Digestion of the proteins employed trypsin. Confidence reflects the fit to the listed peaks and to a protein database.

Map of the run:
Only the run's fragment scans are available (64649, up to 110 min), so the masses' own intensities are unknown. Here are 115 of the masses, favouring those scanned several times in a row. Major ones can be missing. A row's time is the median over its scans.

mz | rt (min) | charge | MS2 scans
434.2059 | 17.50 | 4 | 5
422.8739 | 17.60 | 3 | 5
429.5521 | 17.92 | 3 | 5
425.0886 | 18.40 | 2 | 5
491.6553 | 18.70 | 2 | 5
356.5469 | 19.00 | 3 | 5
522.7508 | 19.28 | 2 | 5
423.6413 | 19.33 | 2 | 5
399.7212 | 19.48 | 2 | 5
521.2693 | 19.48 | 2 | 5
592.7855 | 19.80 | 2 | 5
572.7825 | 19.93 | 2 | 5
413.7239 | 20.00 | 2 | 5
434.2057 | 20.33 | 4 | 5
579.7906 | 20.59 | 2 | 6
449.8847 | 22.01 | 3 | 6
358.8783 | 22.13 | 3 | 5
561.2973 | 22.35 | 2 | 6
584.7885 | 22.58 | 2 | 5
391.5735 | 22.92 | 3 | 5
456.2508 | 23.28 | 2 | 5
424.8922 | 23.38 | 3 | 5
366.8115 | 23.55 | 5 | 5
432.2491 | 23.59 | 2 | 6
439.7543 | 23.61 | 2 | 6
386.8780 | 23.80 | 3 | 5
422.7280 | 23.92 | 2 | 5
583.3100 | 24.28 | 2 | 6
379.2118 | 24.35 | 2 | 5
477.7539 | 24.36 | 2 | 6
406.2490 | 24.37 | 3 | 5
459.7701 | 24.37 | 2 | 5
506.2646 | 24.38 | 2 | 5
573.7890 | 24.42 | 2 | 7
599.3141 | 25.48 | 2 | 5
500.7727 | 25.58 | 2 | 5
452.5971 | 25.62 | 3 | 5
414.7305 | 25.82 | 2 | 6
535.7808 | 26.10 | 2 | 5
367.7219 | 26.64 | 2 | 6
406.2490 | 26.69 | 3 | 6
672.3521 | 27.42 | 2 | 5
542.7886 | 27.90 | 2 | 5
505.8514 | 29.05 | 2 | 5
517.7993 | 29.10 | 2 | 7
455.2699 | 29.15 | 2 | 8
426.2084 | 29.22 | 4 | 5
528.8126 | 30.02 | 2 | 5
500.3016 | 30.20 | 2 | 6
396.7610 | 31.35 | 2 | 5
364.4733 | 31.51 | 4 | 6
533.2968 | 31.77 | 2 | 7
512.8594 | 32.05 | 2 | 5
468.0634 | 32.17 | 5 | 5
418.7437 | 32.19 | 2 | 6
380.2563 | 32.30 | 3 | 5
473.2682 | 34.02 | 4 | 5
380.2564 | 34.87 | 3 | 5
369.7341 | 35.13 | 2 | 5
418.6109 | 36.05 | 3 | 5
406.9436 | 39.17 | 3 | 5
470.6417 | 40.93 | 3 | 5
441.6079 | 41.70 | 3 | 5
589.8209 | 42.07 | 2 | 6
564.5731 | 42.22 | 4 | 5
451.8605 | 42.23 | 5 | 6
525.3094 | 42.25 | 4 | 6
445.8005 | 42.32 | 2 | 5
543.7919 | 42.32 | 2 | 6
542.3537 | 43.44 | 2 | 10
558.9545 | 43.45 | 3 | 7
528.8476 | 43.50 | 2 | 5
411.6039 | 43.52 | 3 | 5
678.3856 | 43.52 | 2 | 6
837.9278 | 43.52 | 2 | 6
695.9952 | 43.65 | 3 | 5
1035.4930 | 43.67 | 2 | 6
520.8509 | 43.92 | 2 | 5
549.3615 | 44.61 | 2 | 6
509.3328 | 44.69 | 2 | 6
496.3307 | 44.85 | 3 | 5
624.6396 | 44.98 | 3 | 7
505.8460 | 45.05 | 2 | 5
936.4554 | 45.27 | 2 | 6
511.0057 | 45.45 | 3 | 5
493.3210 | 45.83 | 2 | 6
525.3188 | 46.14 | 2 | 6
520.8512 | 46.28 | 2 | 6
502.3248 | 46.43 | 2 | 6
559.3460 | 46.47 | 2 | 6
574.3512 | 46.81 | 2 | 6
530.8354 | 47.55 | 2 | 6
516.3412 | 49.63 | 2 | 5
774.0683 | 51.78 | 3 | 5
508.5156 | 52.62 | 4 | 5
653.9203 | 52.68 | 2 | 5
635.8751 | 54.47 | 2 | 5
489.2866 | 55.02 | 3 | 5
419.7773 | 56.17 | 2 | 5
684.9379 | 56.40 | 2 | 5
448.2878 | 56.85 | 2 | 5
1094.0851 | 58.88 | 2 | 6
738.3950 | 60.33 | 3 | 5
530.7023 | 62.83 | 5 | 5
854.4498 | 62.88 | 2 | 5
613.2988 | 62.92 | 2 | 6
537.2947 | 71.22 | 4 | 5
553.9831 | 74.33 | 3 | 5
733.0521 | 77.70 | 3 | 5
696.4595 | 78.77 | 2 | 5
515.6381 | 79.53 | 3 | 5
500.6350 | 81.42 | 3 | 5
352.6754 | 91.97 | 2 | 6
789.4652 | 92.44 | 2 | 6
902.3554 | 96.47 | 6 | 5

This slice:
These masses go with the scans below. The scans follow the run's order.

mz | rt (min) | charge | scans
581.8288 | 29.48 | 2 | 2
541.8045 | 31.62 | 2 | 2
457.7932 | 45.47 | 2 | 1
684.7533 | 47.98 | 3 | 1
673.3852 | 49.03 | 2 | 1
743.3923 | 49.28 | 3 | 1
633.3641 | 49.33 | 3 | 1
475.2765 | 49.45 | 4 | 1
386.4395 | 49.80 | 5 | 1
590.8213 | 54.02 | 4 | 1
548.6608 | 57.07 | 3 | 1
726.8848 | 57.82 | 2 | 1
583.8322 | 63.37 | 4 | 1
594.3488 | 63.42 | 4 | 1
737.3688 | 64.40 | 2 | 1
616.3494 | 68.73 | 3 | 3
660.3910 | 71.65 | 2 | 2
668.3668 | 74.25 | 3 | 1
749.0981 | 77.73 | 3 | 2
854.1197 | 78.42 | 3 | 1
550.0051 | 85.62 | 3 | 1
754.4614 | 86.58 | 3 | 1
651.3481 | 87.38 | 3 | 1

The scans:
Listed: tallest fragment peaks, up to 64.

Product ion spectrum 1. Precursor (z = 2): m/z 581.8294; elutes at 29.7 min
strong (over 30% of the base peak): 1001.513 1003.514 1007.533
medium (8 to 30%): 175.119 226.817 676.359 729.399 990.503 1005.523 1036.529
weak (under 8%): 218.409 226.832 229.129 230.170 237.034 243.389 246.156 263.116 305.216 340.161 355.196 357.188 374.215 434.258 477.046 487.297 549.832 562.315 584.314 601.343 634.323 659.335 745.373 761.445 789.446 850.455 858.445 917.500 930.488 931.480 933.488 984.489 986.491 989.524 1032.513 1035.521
Fragment matches: [(175.12, "y1"), (229.13, "y2-NH3"), (246.16, "y2"), (305.22, "cleaved tag"), (357.19, "y3-NH3"), (374.22, "y3"), (434.26, "b1"), (487.30, "y4"), (562.32, "b2"), (584.31, "y5-NH3"), (601.34, "y5"), (659.34, "b3-NH3"), (676.36, "b3"), (729.40, "y6"), (761.45, "a4"), (789.45, "b4"), (917.50, "b5")]
Suggested sequence: (+304.21)-EQNLQAR (almost certain, 99%)

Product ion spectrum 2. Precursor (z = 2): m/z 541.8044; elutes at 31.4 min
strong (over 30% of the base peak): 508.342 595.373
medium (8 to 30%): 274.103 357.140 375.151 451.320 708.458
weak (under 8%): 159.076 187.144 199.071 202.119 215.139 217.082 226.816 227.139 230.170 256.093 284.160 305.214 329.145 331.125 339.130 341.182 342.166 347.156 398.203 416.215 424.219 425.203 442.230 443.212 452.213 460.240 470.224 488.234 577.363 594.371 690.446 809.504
Fragment matches: [(159.08, "b2"), (187.14, "int TI-CO"), (199.07, "int DT-H2O"), (215.14, "int TI"), (217.08, "int DT"), (256.09, "b3-H2O"), (274.10, "b3"), (305.21, "cleaved tag"), (347.16, "a4"), (357.14, "b4-H2O"), (375.15, "b4"), (451.32, "y1"), (460.24, "a5"), (470.22, "b5-H2O"), (488.23, "b5"), (508.34, "y2"), (577.36, "y3-H2O"), (595.37, "y3"), (690.45, "y4-H2O"), (708.46, "y4"), (809.50, "y5")]
Suggested sequence: TGDTISGK(+304.21) (almost certain, 99%)

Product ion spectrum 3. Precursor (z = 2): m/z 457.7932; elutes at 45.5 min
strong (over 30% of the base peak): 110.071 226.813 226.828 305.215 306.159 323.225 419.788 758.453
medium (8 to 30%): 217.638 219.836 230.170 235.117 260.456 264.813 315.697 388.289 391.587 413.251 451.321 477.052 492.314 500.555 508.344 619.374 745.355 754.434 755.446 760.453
Fragment matches: none
Suggested sequence: unidentified

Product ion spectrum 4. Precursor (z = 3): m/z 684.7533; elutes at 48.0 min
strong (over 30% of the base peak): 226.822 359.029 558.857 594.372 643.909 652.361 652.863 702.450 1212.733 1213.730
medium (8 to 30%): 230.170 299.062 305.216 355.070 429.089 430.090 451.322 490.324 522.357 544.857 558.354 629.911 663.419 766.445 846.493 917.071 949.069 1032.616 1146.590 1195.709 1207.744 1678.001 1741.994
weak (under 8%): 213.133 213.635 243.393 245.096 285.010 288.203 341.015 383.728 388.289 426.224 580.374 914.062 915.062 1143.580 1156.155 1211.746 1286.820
Fragment matches: [(305.22, "cleaved tag"), (383.73, "y4 2+"), (451.32, "y1"), (490.32, "b3 2+"), (522.36, "y2"), (558.86, "b4 2+"), (594.37, "b5 2+"), (643.91, "b6 2+"), (652.36, "y3-NH3"), (663.42, "p-CH4SO 3+"), (702.45, "y4-CH4SO"), (766.45, "y4"), (1286.82, "b6")]
Suggested sequence: (+304.21)-K(+304.21)LEHAVPM(+15.99)AK(+304.21) (almost certain, 99%)

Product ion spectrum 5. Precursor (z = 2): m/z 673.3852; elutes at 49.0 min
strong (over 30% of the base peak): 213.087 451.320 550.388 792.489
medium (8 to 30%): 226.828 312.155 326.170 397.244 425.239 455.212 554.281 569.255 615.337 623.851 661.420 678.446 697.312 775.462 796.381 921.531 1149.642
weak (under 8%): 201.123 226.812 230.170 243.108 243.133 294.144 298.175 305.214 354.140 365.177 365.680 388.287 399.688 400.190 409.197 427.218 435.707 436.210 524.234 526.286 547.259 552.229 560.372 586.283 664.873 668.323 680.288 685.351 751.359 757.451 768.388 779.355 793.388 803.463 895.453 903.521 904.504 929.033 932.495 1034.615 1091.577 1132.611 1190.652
Fragment matches: [(213.09, "int PD"), (243.11, "int NQ"), (243.13, "int LE"), (294.14, "b3-H2O"), (305.21, "cleaved tag"), (312.16, "b3"), (326.17, "int PDL"), (397.24, "a4"), (425.24, "b4"), (451.32, "y1"), (455.21, "int PDLE"), (526.29, "a5"), (550.39, "y2"), (554.28, "b5"), (569.26, "int PDLEN"), (615.34, "y8-NH3 2+"), (623.85, "y8 2+"), (661.42, "y3-NH3"), (664.87, "p-NH3 2+"), (668.32, "b6"), (678.45, "y3"), (697.31, "int PDLENQ"), (768.39, "a7"), (775.46, "y4-NH3"), (779.36, "b7-NH3"), (792.49, "y4"), (796.38, "b7"), (895.45, "b8"), (903.52, "y5-H2O"), (904.50, "y5-NH3"), (921.53, "y5"), (1034.62, "y6"), (1132.61, "y7-NH3"), (1149.64, "y7")]
Suggested sequence: VPDLENQVK(+304.21) (almost certain, 99%)

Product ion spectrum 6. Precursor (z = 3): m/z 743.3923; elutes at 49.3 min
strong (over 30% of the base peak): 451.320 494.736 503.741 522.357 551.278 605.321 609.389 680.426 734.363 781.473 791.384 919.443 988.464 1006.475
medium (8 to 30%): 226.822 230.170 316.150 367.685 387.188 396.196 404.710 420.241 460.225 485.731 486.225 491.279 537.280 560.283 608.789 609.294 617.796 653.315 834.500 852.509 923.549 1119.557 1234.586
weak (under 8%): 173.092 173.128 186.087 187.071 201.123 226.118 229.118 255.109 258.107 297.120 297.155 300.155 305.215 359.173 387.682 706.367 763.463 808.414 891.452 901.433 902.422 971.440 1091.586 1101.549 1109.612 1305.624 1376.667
Fragment matches: [(173.09, "int AT"), (173.13, "int SI-CO"), (186.09, "int AN"), (187.07, "int EG"), (201.12, "int SI"), (229.12, "int ID"), (258.11, "int DAA"), (300.16, "int IDA"), (305.22, "cleaved tag"), (316.15, "int SID"), (387.19, "int SIDA"), (420.24, "b1"), (451.32, "y1"), (491.28, "b2"), (522.36, "y2"), (605.32, "b3"), (609.39, "y3"), (680.43, "y4"), (706.37, "a4"), (734.36, "b4"), (763.46, "y5-H2O"), (781.47, "y5"), (791.38, "b5"), (834.50, "y6-H2O"), (852.51, "y6"), (891.45, "a6"), (901.43, "b6-H2O"), (902.42, "b6-NH3"), (919.44, "b6"), (923.55, "y7"), (988.46, "b7-H2O"), (1006.48, "b7"), (1101.55, "b8-H2O"), (1109.61, "y9"), (1119.56, "b8"), (1234.59, "b9"), (1305.62, "b10"), (1376.67, "b11")]
Suggested sequence: (+304.21)-DANEGQSIDAAATASAK(+304.21) (almost certain, 99%)

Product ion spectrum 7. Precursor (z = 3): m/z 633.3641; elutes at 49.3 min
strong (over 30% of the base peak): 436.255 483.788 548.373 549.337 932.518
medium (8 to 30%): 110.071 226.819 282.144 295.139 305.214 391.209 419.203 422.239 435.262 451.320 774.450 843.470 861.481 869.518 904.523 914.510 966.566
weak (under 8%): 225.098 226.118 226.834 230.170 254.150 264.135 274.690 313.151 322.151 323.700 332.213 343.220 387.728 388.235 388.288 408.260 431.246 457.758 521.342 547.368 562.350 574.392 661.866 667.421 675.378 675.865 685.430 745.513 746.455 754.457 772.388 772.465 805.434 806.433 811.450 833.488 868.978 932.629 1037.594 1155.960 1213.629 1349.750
Fragment matches: [(110.07, "imm(H)"), (225.10, "int SH"), (226.12, "int PQ"), (264.14, "int PPS-H2O"), (274.69, "y2 2+"), (282.14, "int PPS"), (295.14, "int PQS-H2O"), (305.21, "cleaved tag"), (313.15, "int PQS"), (322.15, "int PSH"), (343.22, "y3 2+"), (408.26, "a1"), (419.20, "int PPSH"), (435.26, "y5 2+"), (436.26, "b1"), (451.32, "y1"), (483.79, "y6 2+"), (521.34, "a2"), (548.37, "y2"), (549.34, "b2"), (667.42, "y3-H2O"), (675.38, "y10 2+"), (675.87, "b10 2+"), (685.43, "y3"), (746.46, "a4"), (754.46, "y4-H2O"), (772.47, "y4"), (774.45, "b4"), (833.49, "a5"), (843.47, "b5-H2O"), (861.48, "b5"), (869.52, "y5"), (904.52, "a6"), (914.51, "b6-H2O"), (932.52, "b6"), (966.57, "y6"), (1349.75, "y10")]
Suggested sequence: (+304.21)-MLPQSAPPSHPK(+304.21) (almost certain, 99%)

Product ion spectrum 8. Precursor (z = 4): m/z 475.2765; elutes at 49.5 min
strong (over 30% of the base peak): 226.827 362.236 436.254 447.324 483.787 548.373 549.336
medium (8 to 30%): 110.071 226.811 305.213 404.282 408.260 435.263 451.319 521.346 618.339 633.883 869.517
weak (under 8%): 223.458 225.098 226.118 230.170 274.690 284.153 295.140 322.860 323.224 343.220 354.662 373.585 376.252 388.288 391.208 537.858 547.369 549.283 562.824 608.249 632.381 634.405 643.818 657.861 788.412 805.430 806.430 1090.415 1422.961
The same neutral mass as scan 7, in a different charge state and at about the same time. Recurring here: that scan's b2, y1, y2, y2 2+, y3 2+, y5, y5 2+ and y6 2+.
Fragment matches: [(110.07, "imm(H)"), (225.10, "int SH"), (226.12, "int PQ"), (274.69, "y2 2+"), (305.21, "cleaved tag"), (322.86, "y6 3+"), (343.22, "y3 2+"), (408.26, "a1"), (435.26, "y5 2+"), (436.25, "b1"), (451.32, "y1"), (483.79, "y6 2+"), (521.35, "a2"), (548.37, "y2"), (549.34, "b2"), (562.82, "y8 2+"), (618.34, "y9-NH3 2+"), (869.52, "y5")]
Suggested sequence: (+304.21)-MLPQSAPPSHPK(+304.21) (almost certain, 99%)

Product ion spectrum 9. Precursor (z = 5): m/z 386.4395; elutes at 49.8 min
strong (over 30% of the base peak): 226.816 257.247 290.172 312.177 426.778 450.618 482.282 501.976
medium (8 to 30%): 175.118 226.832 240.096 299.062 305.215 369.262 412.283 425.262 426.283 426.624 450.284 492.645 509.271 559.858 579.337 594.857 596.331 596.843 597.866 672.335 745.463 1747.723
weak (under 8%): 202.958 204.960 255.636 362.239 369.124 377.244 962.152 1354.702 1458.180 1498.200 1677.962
Fragment matches: [(175.12, "y1"), (290.17, "y5 2+"), (305.22, "cleaved tag"), (312.18, "y2"), (369.26, "b1 2+"), (425.26, "y3"), (426.78, "b2 2+"), (450.62, "b6 3+"), (482.28, "y4"), (501.98, "b8 3+"), (579.34, "y5"), (596.33, "y10 2+")]
Suggested sequence: (+304.21)-K(+304.21)DLLRDPGLHR (almost certain, 99%)

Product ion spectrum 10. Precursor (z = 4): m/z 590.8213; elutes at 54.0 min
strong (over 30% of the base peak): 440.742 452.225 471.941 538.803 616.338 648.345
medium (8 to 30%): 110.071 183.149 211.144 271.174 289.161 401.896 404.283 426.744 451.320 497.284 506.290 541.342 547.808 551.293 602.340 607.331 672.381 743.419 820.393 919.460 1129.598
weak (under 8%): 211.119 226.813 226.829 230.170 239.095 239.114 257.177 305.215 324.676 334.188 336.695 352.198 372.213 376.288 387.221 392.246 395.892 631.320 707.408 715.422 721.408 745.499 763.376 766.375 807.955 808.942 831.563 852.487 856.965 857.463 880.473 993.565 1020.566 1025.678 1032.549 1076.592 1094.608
Fragment matches: [(110.07, "imm(H)"), (183.15, "int PL-CO"), (211.12, "int TH-CO"), (211.14, "int PL"), (239.11, "int TH"), (271.17, "b2 2+"), (289.16, "y3"), (305.22, "cleaved tag"), (324.68, "y6 2+"), (334.19, "int HIT-H2O"), (336.70, "b3 2+"), (352.20, "int HIT"), (372.21, "b4 2+"), (376.29, "a1"), (404.28, "b1"), (440.74, "b5 2+"), (452.23, "y4"), (497.28, "b6 2+"), (538.80, "b7-H2O 2+"), (541.34, "b2"), (547.81, "b7 2+"), (551.29, "y5"), (607.33, "b8-H2O 2+"), (616.34, "b8 2+"), (631.32, "y6-NH3"), (648.35, "y6"), (672.38, "b3"), (715.42, "a4"), (721.41, "b10 2+"), (743.42, "b4"), (763.38, "y7"), (820.39, "y8"), (852.49, "a5"), (856.97, "b13 2+"), (857.46, "b13 2+ isotope"), (880.47, "b5"), (919.46, "y9"), (993.57, "b6"), (1032.55, "y10"), (1076.59, "b7-H2O"), (1094.61, "b7"), (1129.60, "y11")]
Suggested sequence: (+304.21)-VHMAHITHPLVGDPVYGGR (almost certain, 99%)

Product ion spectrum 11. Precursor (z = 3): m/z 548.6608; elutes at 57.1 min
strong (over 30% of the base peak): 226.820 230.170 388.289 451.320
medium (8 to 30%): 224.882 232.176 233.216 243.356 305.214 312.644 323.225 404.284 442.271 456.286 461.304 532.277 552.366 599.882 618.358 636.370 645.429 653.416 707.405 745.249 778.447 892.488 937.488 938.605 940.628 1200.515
Fragment matches: [(305.21, "cleaved tag"), (404.28, "b1"), (451.32, "y1"), (552.37, "y2"), (618.36, "b3-H2O"), (636.37, "b3"), (653.42, "y3"), (707.41, "b4"), (778.45, "b5"), (892.49, "b6")]
Suggested sequence: (+304.21)-VMTAANVTTK(+304.21) (almost certain, 99%)

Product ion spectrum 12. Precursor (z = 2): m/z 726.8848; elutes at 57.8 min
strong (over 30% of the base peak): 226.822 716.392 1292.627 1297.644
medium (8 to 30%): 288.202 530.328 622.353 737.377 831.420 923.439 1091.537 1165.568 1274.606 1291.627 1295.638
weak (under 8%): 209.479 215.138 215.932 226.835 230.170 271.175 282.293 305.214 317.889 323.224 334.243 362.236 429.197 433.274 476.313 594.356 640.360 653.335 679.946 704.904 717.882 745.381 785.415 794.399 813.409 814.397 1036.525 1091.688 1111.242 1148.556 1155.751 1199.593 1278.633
Fragment matches: [(271.18, "y2-NH3"), (288.20, "y2"), (305.21, "cleaved tag"), (334.24, "a1"), (362.24, "b1"), (429.20, "int GELE"), (530.33, "y4"), (594.36, "a3"), (622.35, "b3"), (716.39, "y6"), (717.88, "p-H2O 2+"), (737.38, "b4"), (794.40, "b5"), (813.41, "y7-H2O"), (814.40, "y7-NH3"), (831.42, "y7"), (923.44, "b6"), (1036.53, "b7"), (1091.54, "y9"), (1165.57, "b8")]
Suggested sequence: (+304.21)-GPYN(+0.98)GELELR (almost certain, 99%)

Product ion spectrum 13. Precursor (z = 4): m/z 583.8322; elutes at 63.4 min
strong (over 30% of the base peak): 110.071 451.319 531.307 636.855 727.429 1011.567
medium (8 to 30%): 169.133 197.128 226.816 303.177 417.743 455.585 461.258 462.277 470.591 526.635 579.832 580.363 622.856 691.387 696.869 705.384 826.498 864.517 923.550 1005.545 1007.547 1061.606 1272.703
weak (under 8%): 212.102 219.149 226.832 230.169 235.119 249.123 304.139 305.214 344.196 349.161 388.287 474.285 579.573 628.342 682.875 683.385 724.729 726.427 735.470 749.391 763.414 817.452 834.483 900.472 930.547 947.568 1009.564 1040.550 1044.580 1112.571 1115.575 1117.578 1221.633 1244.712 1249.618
Fragment matches: [(110.07, "imm(H)"), (169.13, "int PV-CO"), (197.13, "int PV"), (212.10, "int NP"), (235.12, "int HP"), (305.21, "cleaved tag"), (344.20, "int PVF"), (349.16, "int PNH"), (417.74, "b4 2+"), (451.32, "y1"), (462.28, "y5 2+"), (470.59, "b9 3+"), (474.29, "b5 2+"), (531.31, "b6 2+"), (579.57, "p-NH3 4+"), (579.83, "b7 2+"), (580.36, "y2"), (628.34, "b8-NH3 2+"), (636.86, "b8 2+"), (696.87, "b9-NH3 2+"), (705.38, "b9 2+"), (727.43, "y3"), (817.45, "b4-NH3"), (826.50, "y4"), (834.48, "b4"), (923.55, "y5"), (947.57, "b5"), (1044.58, "b6-NH3"), (1061.61, "b6"), (1244.71, "a8"), (1272.70, "b8")]
Suggested sequence: (+304.21)-RIMEINPNHPVFEK(+304.21) (almost certain, 99%)

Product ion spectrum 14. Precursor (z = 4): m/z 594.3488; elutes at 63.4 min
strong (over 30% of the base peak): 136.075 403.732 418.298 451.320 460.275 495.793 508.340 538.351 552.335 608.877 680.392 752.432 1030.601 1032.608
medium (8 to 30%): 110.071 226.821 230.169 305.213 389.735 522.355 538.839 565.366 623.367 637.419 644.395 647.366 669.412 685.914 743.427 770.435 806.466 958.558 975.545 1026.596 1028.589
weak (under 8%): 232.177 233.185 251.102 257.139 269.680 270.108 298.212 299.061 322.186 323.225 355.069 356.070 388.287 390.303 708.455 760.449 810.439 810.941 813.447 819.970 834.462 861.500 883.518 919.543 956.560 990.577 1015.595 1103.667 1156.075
Fragment matches: [(110.07, "imm(H)"), (136.08, "imm(Y)"), (269.68, "y2 2+"), (298.21, "int IAI"), (305.21, "cleaved tag"), (322.19, "int HIA"), (403.73, "b4 2+"), (451.32, "y1"), (460.28, "b5 2+"), (495.79, "b6 2+"), (538.35, "y2"), (552.34, "b7 2+"), (608.88, "b8 2+"), (637.42, "y3"), (644.40, "b9 2+"), (685.91, "b10-H2O 2+"), (708.46, "y4"), (743.43, "b11-H2O 2+"), (752.43, "b11 2+"), (919.54, "b5"), (990.58, "b6"), (1103.67, "b7")]
Suggested sequence: (+304.21)-QVHHIAIIATDYAVSK(+304.21) (almost certain, 99%)
Probably mixed in: (+304.21)-INDLTNHFAK(+304.21), 3+, precursor 594.35. Ions: y2 522.36, b3 647.37, b4 760.45, b5 861.50, b6 975.55

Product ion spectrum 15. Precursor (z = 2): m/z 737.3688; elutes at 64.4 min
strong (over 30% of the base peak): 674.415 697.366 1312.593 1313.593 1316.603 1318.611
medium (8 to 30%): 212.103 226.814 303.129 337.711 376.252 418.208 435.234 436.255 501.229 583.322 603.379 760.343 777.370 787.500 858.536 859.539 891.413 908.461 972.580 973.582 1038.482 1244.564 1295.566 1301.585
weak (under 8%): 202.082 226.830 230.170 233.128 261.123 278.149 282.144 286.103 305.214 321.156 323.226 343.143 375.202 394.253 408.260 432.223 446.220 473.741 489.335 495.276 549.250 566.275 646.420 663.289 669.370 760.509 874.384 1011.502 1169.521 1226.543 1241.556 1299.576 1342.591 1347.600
Fragment matches: [(305.21, "cleaved tag"), (321.16, "y2-NH3"), (343.14, "int PNM"), (408.26, "a1"), (418.21, "y3-NH3"), (435.23, "y3"), (436.26, "b1"), (549.25, "y4-NH3"), (566.28, "y4"), (583.32, "b2"), (663.29, "y5-NH3"), (669.37, "a3"), (697.37, "b3"), (760.34, "y6-NH3"), (777.37, "y6"), (874.38, "y7-NH3"), (891.41, "y7"), (908.46, "b5"), (1038.48, "y8")]
Suggested sequence: (+304.21)-MFNPNMPYR (almost certain, 99%)

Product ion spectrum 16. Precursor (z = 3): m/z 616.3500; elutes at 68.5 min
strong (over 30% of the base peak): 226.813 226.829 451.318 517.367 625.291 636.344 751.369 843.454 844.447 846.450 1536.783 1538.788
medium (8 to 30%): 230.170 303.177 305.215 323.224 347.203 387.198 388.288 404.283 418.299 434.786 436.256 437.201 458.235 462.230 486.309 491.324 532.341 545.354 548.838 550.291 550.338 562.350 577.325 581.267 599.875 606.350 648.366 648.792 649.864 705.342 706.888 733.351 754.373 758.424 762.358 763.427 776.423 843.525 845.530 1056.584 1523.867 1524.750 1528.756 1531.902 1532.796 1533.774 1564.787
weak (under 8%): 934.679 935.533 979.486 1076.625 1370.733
Fragment matches: [(305.22, "cleaved tag"), (434.79, "b2 2+"), (436.26, "b1"), (491.32, "b3 2+"), (548.84, "b4 2+"), (606.35, "b5 2+"), (636.34, "y5"), (649.86, "b6 2+"), (706.89, "b7 2+"), (733.35, "y6-H2O"), (751.37, "y6"), (763.43, "b8 2+"), (979.49, "y8")]
Suggested sequence: (+304.21)-MK(+304.21)LN(+0.98)DSNLFR (almost certain, 99%)

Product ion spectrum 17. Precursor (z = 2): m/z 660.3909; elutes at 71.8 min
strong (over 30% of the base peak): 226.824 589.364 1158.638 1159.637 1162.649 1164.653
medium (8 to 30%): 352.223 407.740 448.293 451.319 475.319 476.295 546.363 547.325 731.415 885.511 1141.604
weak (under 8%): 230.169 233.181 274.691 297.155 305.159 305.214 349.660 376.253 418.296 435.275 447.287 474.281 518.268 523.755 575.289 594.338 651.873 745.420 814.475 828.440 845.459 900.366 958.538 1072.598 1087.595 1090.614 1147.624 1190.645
Fragment matches: [(305.16, "y2-NH3"), (305.21, "cleaved tag"), (435.28, "y3"), (475.32, "b2"), (589.36, "b3"), (651.87, "p-NH3 2+"), (731.42, "y6"), (814.48, "b5"), (828.44, "y7-NH3"), (845.46, "y7"), (885.51, "b6"), (958.54, "y8")]
Suggested sequence: (+304.21)-GINPQAIFR (almost certain, 99%)

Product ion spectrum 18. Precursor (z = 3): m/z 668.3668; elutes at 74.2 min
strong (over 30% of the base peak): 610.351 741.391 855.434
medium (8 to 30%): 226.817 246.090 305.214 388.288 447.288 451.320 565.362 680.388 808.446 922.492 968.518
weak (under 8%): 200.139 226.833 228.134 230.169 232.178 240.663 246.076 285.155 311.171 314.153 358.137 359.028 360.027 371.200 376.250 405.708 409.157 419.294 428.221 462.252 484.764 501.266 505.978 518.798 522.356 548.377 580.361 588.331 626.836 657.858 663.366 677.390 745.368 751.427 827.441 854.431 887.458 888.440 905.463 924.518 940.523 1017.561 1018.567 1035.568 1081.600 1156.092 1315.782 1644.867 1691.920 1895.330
Fragment matches: [(200.14, "int NI-CO"), (228.13, "int NI"), (246.09, "int MN"), (285.16, "int LNG"), (305.21, "cleaved tag"), (358.14, "int NGAD"), (376.25, "b1"), (419.29, "a2"), (447.29, "b2"), (451.32, "y1"), (565.36, "y2"), (610.35, "b3"), (663.37, "y3-NH3"), (680.39, "y3"), (741.39, "b4"), (751.43, "y4"), (808.45, "y5"), (827.44, "a5"), (855.43, "b5"), (905.46, "y6-NH3"), (922.49, "y6"), (940.52, "a6"), (968.52, "b6"), (1017.56, "y7-H2O"), (1035.57, "y7"), (1081.60, "b7")]
Suggested sequence: (+304.21)-AAYMNILNGADNK(+304.21) (almost certain, 99%)

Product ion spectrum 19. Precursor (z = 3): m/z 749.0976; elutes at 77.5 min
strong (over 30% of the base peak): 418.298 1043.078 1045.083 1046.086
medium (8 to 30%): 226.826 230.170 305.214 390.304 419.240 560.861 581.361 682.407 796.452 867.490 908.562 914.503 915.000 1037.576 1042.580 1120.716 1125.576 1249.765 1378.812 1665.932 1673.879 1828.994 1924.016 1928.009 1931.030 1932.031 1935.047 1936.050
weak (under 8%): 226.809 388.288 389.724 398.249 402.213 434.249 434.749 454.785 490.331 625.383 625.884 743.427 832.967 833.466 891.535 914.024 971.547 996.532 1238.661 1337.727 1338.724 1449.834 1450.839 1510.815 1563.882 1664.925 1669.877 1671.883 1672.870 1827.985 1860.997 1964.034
Fragment matches: [(305.21, "cleaved tag"), (390.30, "a1"), (402.21, "y3-NH3"), (418.30, "b1"), (419.24, "y3"), (454.79, "y5 2+"), (560.86, "y7 2+"), (581.36, "b2"), (625.38, "y8 2+"), (625.88, "y8 2+ isotope"), (682.41, "b3"), (743.43, "p-NH3 3+"), (796.45, "b4"), (832.97, "y12 2+"), (833.47, "y12 2+ isotope"), (867.49, "b5"), (891.54, "y5-NH3"), (908.56, "y5"), (914.02, "b11 2+"), (914.50, "y13 2+"), (915.00, "y13 2+ isotope"), (996.53, "b6"), (1120.72, "y7"), (1125.58, "b7"), (1238.66, "b8"), (1249.77, "y8"), (1337.73, "b9"), (1338.72, "b9 isotope"), (1378.81, "y9"), (1449.83, "y10"), (1450.84, "y10 isotope"), (1563.88, "y11"), (1664.93, "y12"), (1665.93, "y12 isotope"), (1827.99, "y13"), (1828.99, "y13 isotope")]
Suggested sequence: (+304.21)-IYTNAEELVGK(+304.21)PFR (almost certain, 99%)

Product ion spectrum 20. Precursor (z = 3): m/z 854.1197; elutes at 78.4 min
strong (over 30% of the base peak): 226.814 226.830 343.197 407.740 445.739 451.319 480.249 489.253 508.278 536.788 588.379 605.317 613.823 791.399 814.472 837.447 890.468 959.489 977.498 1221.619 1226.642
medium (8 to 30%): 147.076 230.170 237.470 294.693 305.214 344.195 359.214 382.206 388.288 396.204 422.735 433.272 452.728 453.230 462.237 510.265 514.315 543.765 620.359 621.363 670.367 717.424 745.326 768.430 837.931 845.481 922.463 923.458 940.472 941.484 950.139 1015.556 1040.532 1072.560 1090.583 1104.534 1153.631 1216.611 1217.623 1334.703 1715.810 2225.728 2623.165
Fragment matches: [(294.69, "y2 2+"), (305.21, "cleaved tag"), (359.21, "y3 2+"), (407.74, "y4 2+"), (433.27, "b1"), (451.32, "y1"), (508.28, "y6 2+"), (588.38, "y2"), (605.32, "b3"), (613.82, "y8 2+"), (670.37, "y9 2+"), (717.42, "y3"), (791.40, "b4"), (814.47, "y4"), (890.47, "b5"), (959.49, "b6-H2O"), (977.50, "b6"), (1015.56, "y6"), (1090.58, "b7"), (1221.62, "b8"), (1226.64, "y8"), (1334.70, "b9")]
Suggested sequence: (+304.21)-QGDWVSIMIPNSNPEHK(+304.21) (almost certain, 99%)

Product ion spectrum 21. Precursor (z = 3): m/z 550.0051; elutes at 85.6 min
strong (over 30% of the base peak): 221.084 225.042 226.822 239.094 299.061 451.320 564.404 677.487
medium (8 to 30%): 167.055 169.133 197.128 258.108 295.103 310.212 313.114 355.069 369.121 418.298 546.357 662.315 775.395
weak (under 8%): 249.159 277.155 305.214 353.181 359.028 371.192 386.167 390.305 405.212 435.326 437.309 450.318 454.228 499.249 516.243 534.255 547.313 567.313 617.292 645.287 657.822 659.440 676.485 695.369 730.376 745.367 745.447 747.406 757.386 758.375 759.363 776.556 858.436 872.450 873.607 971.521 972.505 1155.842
Fragment matches: [(258.11, "b3"), (305.21, "cleaved tag"), (310.21, "int IPV"), (353.18, "int EQI-H2O"), (371.19, "int EQI"), (386.17, "b4"), (405.21, "int QIY"), (437.31, "y5 2+"), (451.32, "y1"), (499.25, "b5"), (534.26, "int EQIY"), (564.40, "y2"), (645.29, "b6-NH3"), (662.32, "b6"), (677.49, "y3"), (747.41, "a7"), (757.39, "b7-H2O"), (758.38, "b7-NH3"), (775.40, "b7"), (776.56, "y4"), (872.45, "b8"), (873.61, "y5"), (971.52, "b9")]
Suggested sequence: GAEQIYIPVLIK(+304.21) (almost certain, 99%)

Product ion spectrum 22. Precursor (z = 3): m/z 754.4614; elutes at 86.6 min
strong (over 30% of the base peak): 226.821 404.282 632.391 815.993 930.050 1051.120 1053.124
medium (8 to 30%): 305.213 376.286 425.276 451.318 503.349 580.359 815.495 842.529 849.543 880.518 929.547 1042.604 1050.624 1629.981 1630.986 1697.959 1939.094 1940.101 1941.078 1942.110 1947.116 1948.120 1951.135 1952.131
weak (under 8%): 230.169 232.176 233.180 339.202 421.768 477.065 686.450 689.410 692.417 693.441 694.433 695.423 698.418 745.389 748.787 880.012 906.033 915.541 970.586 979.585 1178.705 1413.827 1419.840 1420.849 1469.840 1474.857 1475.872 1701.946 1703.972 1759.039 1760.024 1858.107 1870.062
Fragment matches: [(305.21, "cleaved tag"), (339.20, "int PIQ"), (376.29, "a1"), (404.28, "b1"), (425.28, "y4 2+"), (451.32, "y1"), (503.35, "b2"), (580.36, "y2"), (632.39, "b3"), (693.44, "y3"), (748.79, "p-NH3 3+"), (815.50, "y11 2+"), (815.99, "y11 2+ isotope"), (842.53, "b5"), (849.54, "y4"), (880.01, "y12 2+"), (906.03, "b13 2+"), (929.55, "y13 2+"), (970.59, "b6"), (1178.71, "y7"), (1419.84, "y9"), (1420.85, "y9 isotope"), (1629.98, "y11"), (1630.99, "y11 isotope"), (1759.04, "y12"), (1858.11, "y13")]
Suggested sequence: (+304.21)-VVEPIQLLTDRLEK(+304.21) (almost certain, 99%)

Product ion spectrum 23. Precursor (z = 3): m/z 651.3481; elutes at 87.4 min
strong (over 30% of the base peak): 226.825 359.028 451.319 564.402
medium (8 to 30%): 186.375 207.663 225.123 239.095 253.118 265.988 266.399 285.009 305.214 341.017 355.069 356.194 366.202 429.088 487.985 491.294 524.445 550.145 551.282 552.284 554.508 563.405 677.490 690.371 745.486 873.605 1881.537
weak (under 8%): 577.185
Fragment matches: none
Suggested sequence: unidentified

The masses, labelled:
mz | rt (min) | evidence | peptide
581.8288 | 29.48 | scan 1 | (+304.21)-EQNLQAR
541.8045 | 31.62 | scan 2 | TGDTISGK(+304.21)
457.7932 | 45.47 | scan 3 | unknown
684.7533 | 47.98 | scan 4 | (+304.21)-K(+304.21)LEHAVPM(+15.99)AK(+304.21)
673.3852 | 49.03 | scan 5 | VPDLENQVK(+304.21)
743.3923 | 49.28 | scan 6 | (+304.21)-DANEGQSIDAAATASAK(+304.21)
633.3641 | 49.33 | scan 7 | (+304.21)-MLPQSAPPSHPK(+304.21)
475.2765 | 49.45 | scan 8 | (+304.21)-MLPQSAPPSHPK(+304.21)
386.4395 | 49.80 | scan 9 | (+304.21)-K(+304.21)DLLRDPGLHR
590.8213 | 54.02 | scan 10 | (+304.21)-VHMAHITHPLVGDPVYGGR
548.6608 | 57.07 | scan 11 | (+304.21)-VMTAANVTTK(+304.21)
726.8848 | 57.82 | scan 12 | (+304.21)-GPYN(+0.98)GELELR
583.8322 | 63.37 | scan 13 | (+304.21)-RIMEINPNHPVFEK(+304.21)
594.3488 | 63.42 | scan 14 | (+304.21)-QVHHIAIIATDYAVSK(+304.21)
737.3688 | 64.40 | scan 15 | (+304.21)-MFNPNMPYR
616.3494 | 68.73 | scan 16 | (+304.21)-MK(+304.21)LN(+0.98)DSNLFR
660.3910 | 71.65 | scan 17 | (+304.21)-GINPQAIFR
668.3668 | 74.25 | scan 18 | (+304.21)-AAYMNILNGADNK(+304.21)
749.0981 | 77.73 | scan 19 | (+304.21)-IYTNAEELVGK(+304.21)PFR
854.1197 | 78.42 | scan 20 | (+304.21)-QGDWVSIMIPNSNPEHK(+304.21)
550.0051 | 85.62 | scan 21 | GAEQIYIPVLIK(+304.21)
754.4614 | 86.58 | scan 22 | (+304.21)-VVEPIQLLTDRLEK(+304.21)
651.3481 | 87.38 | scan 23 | unknown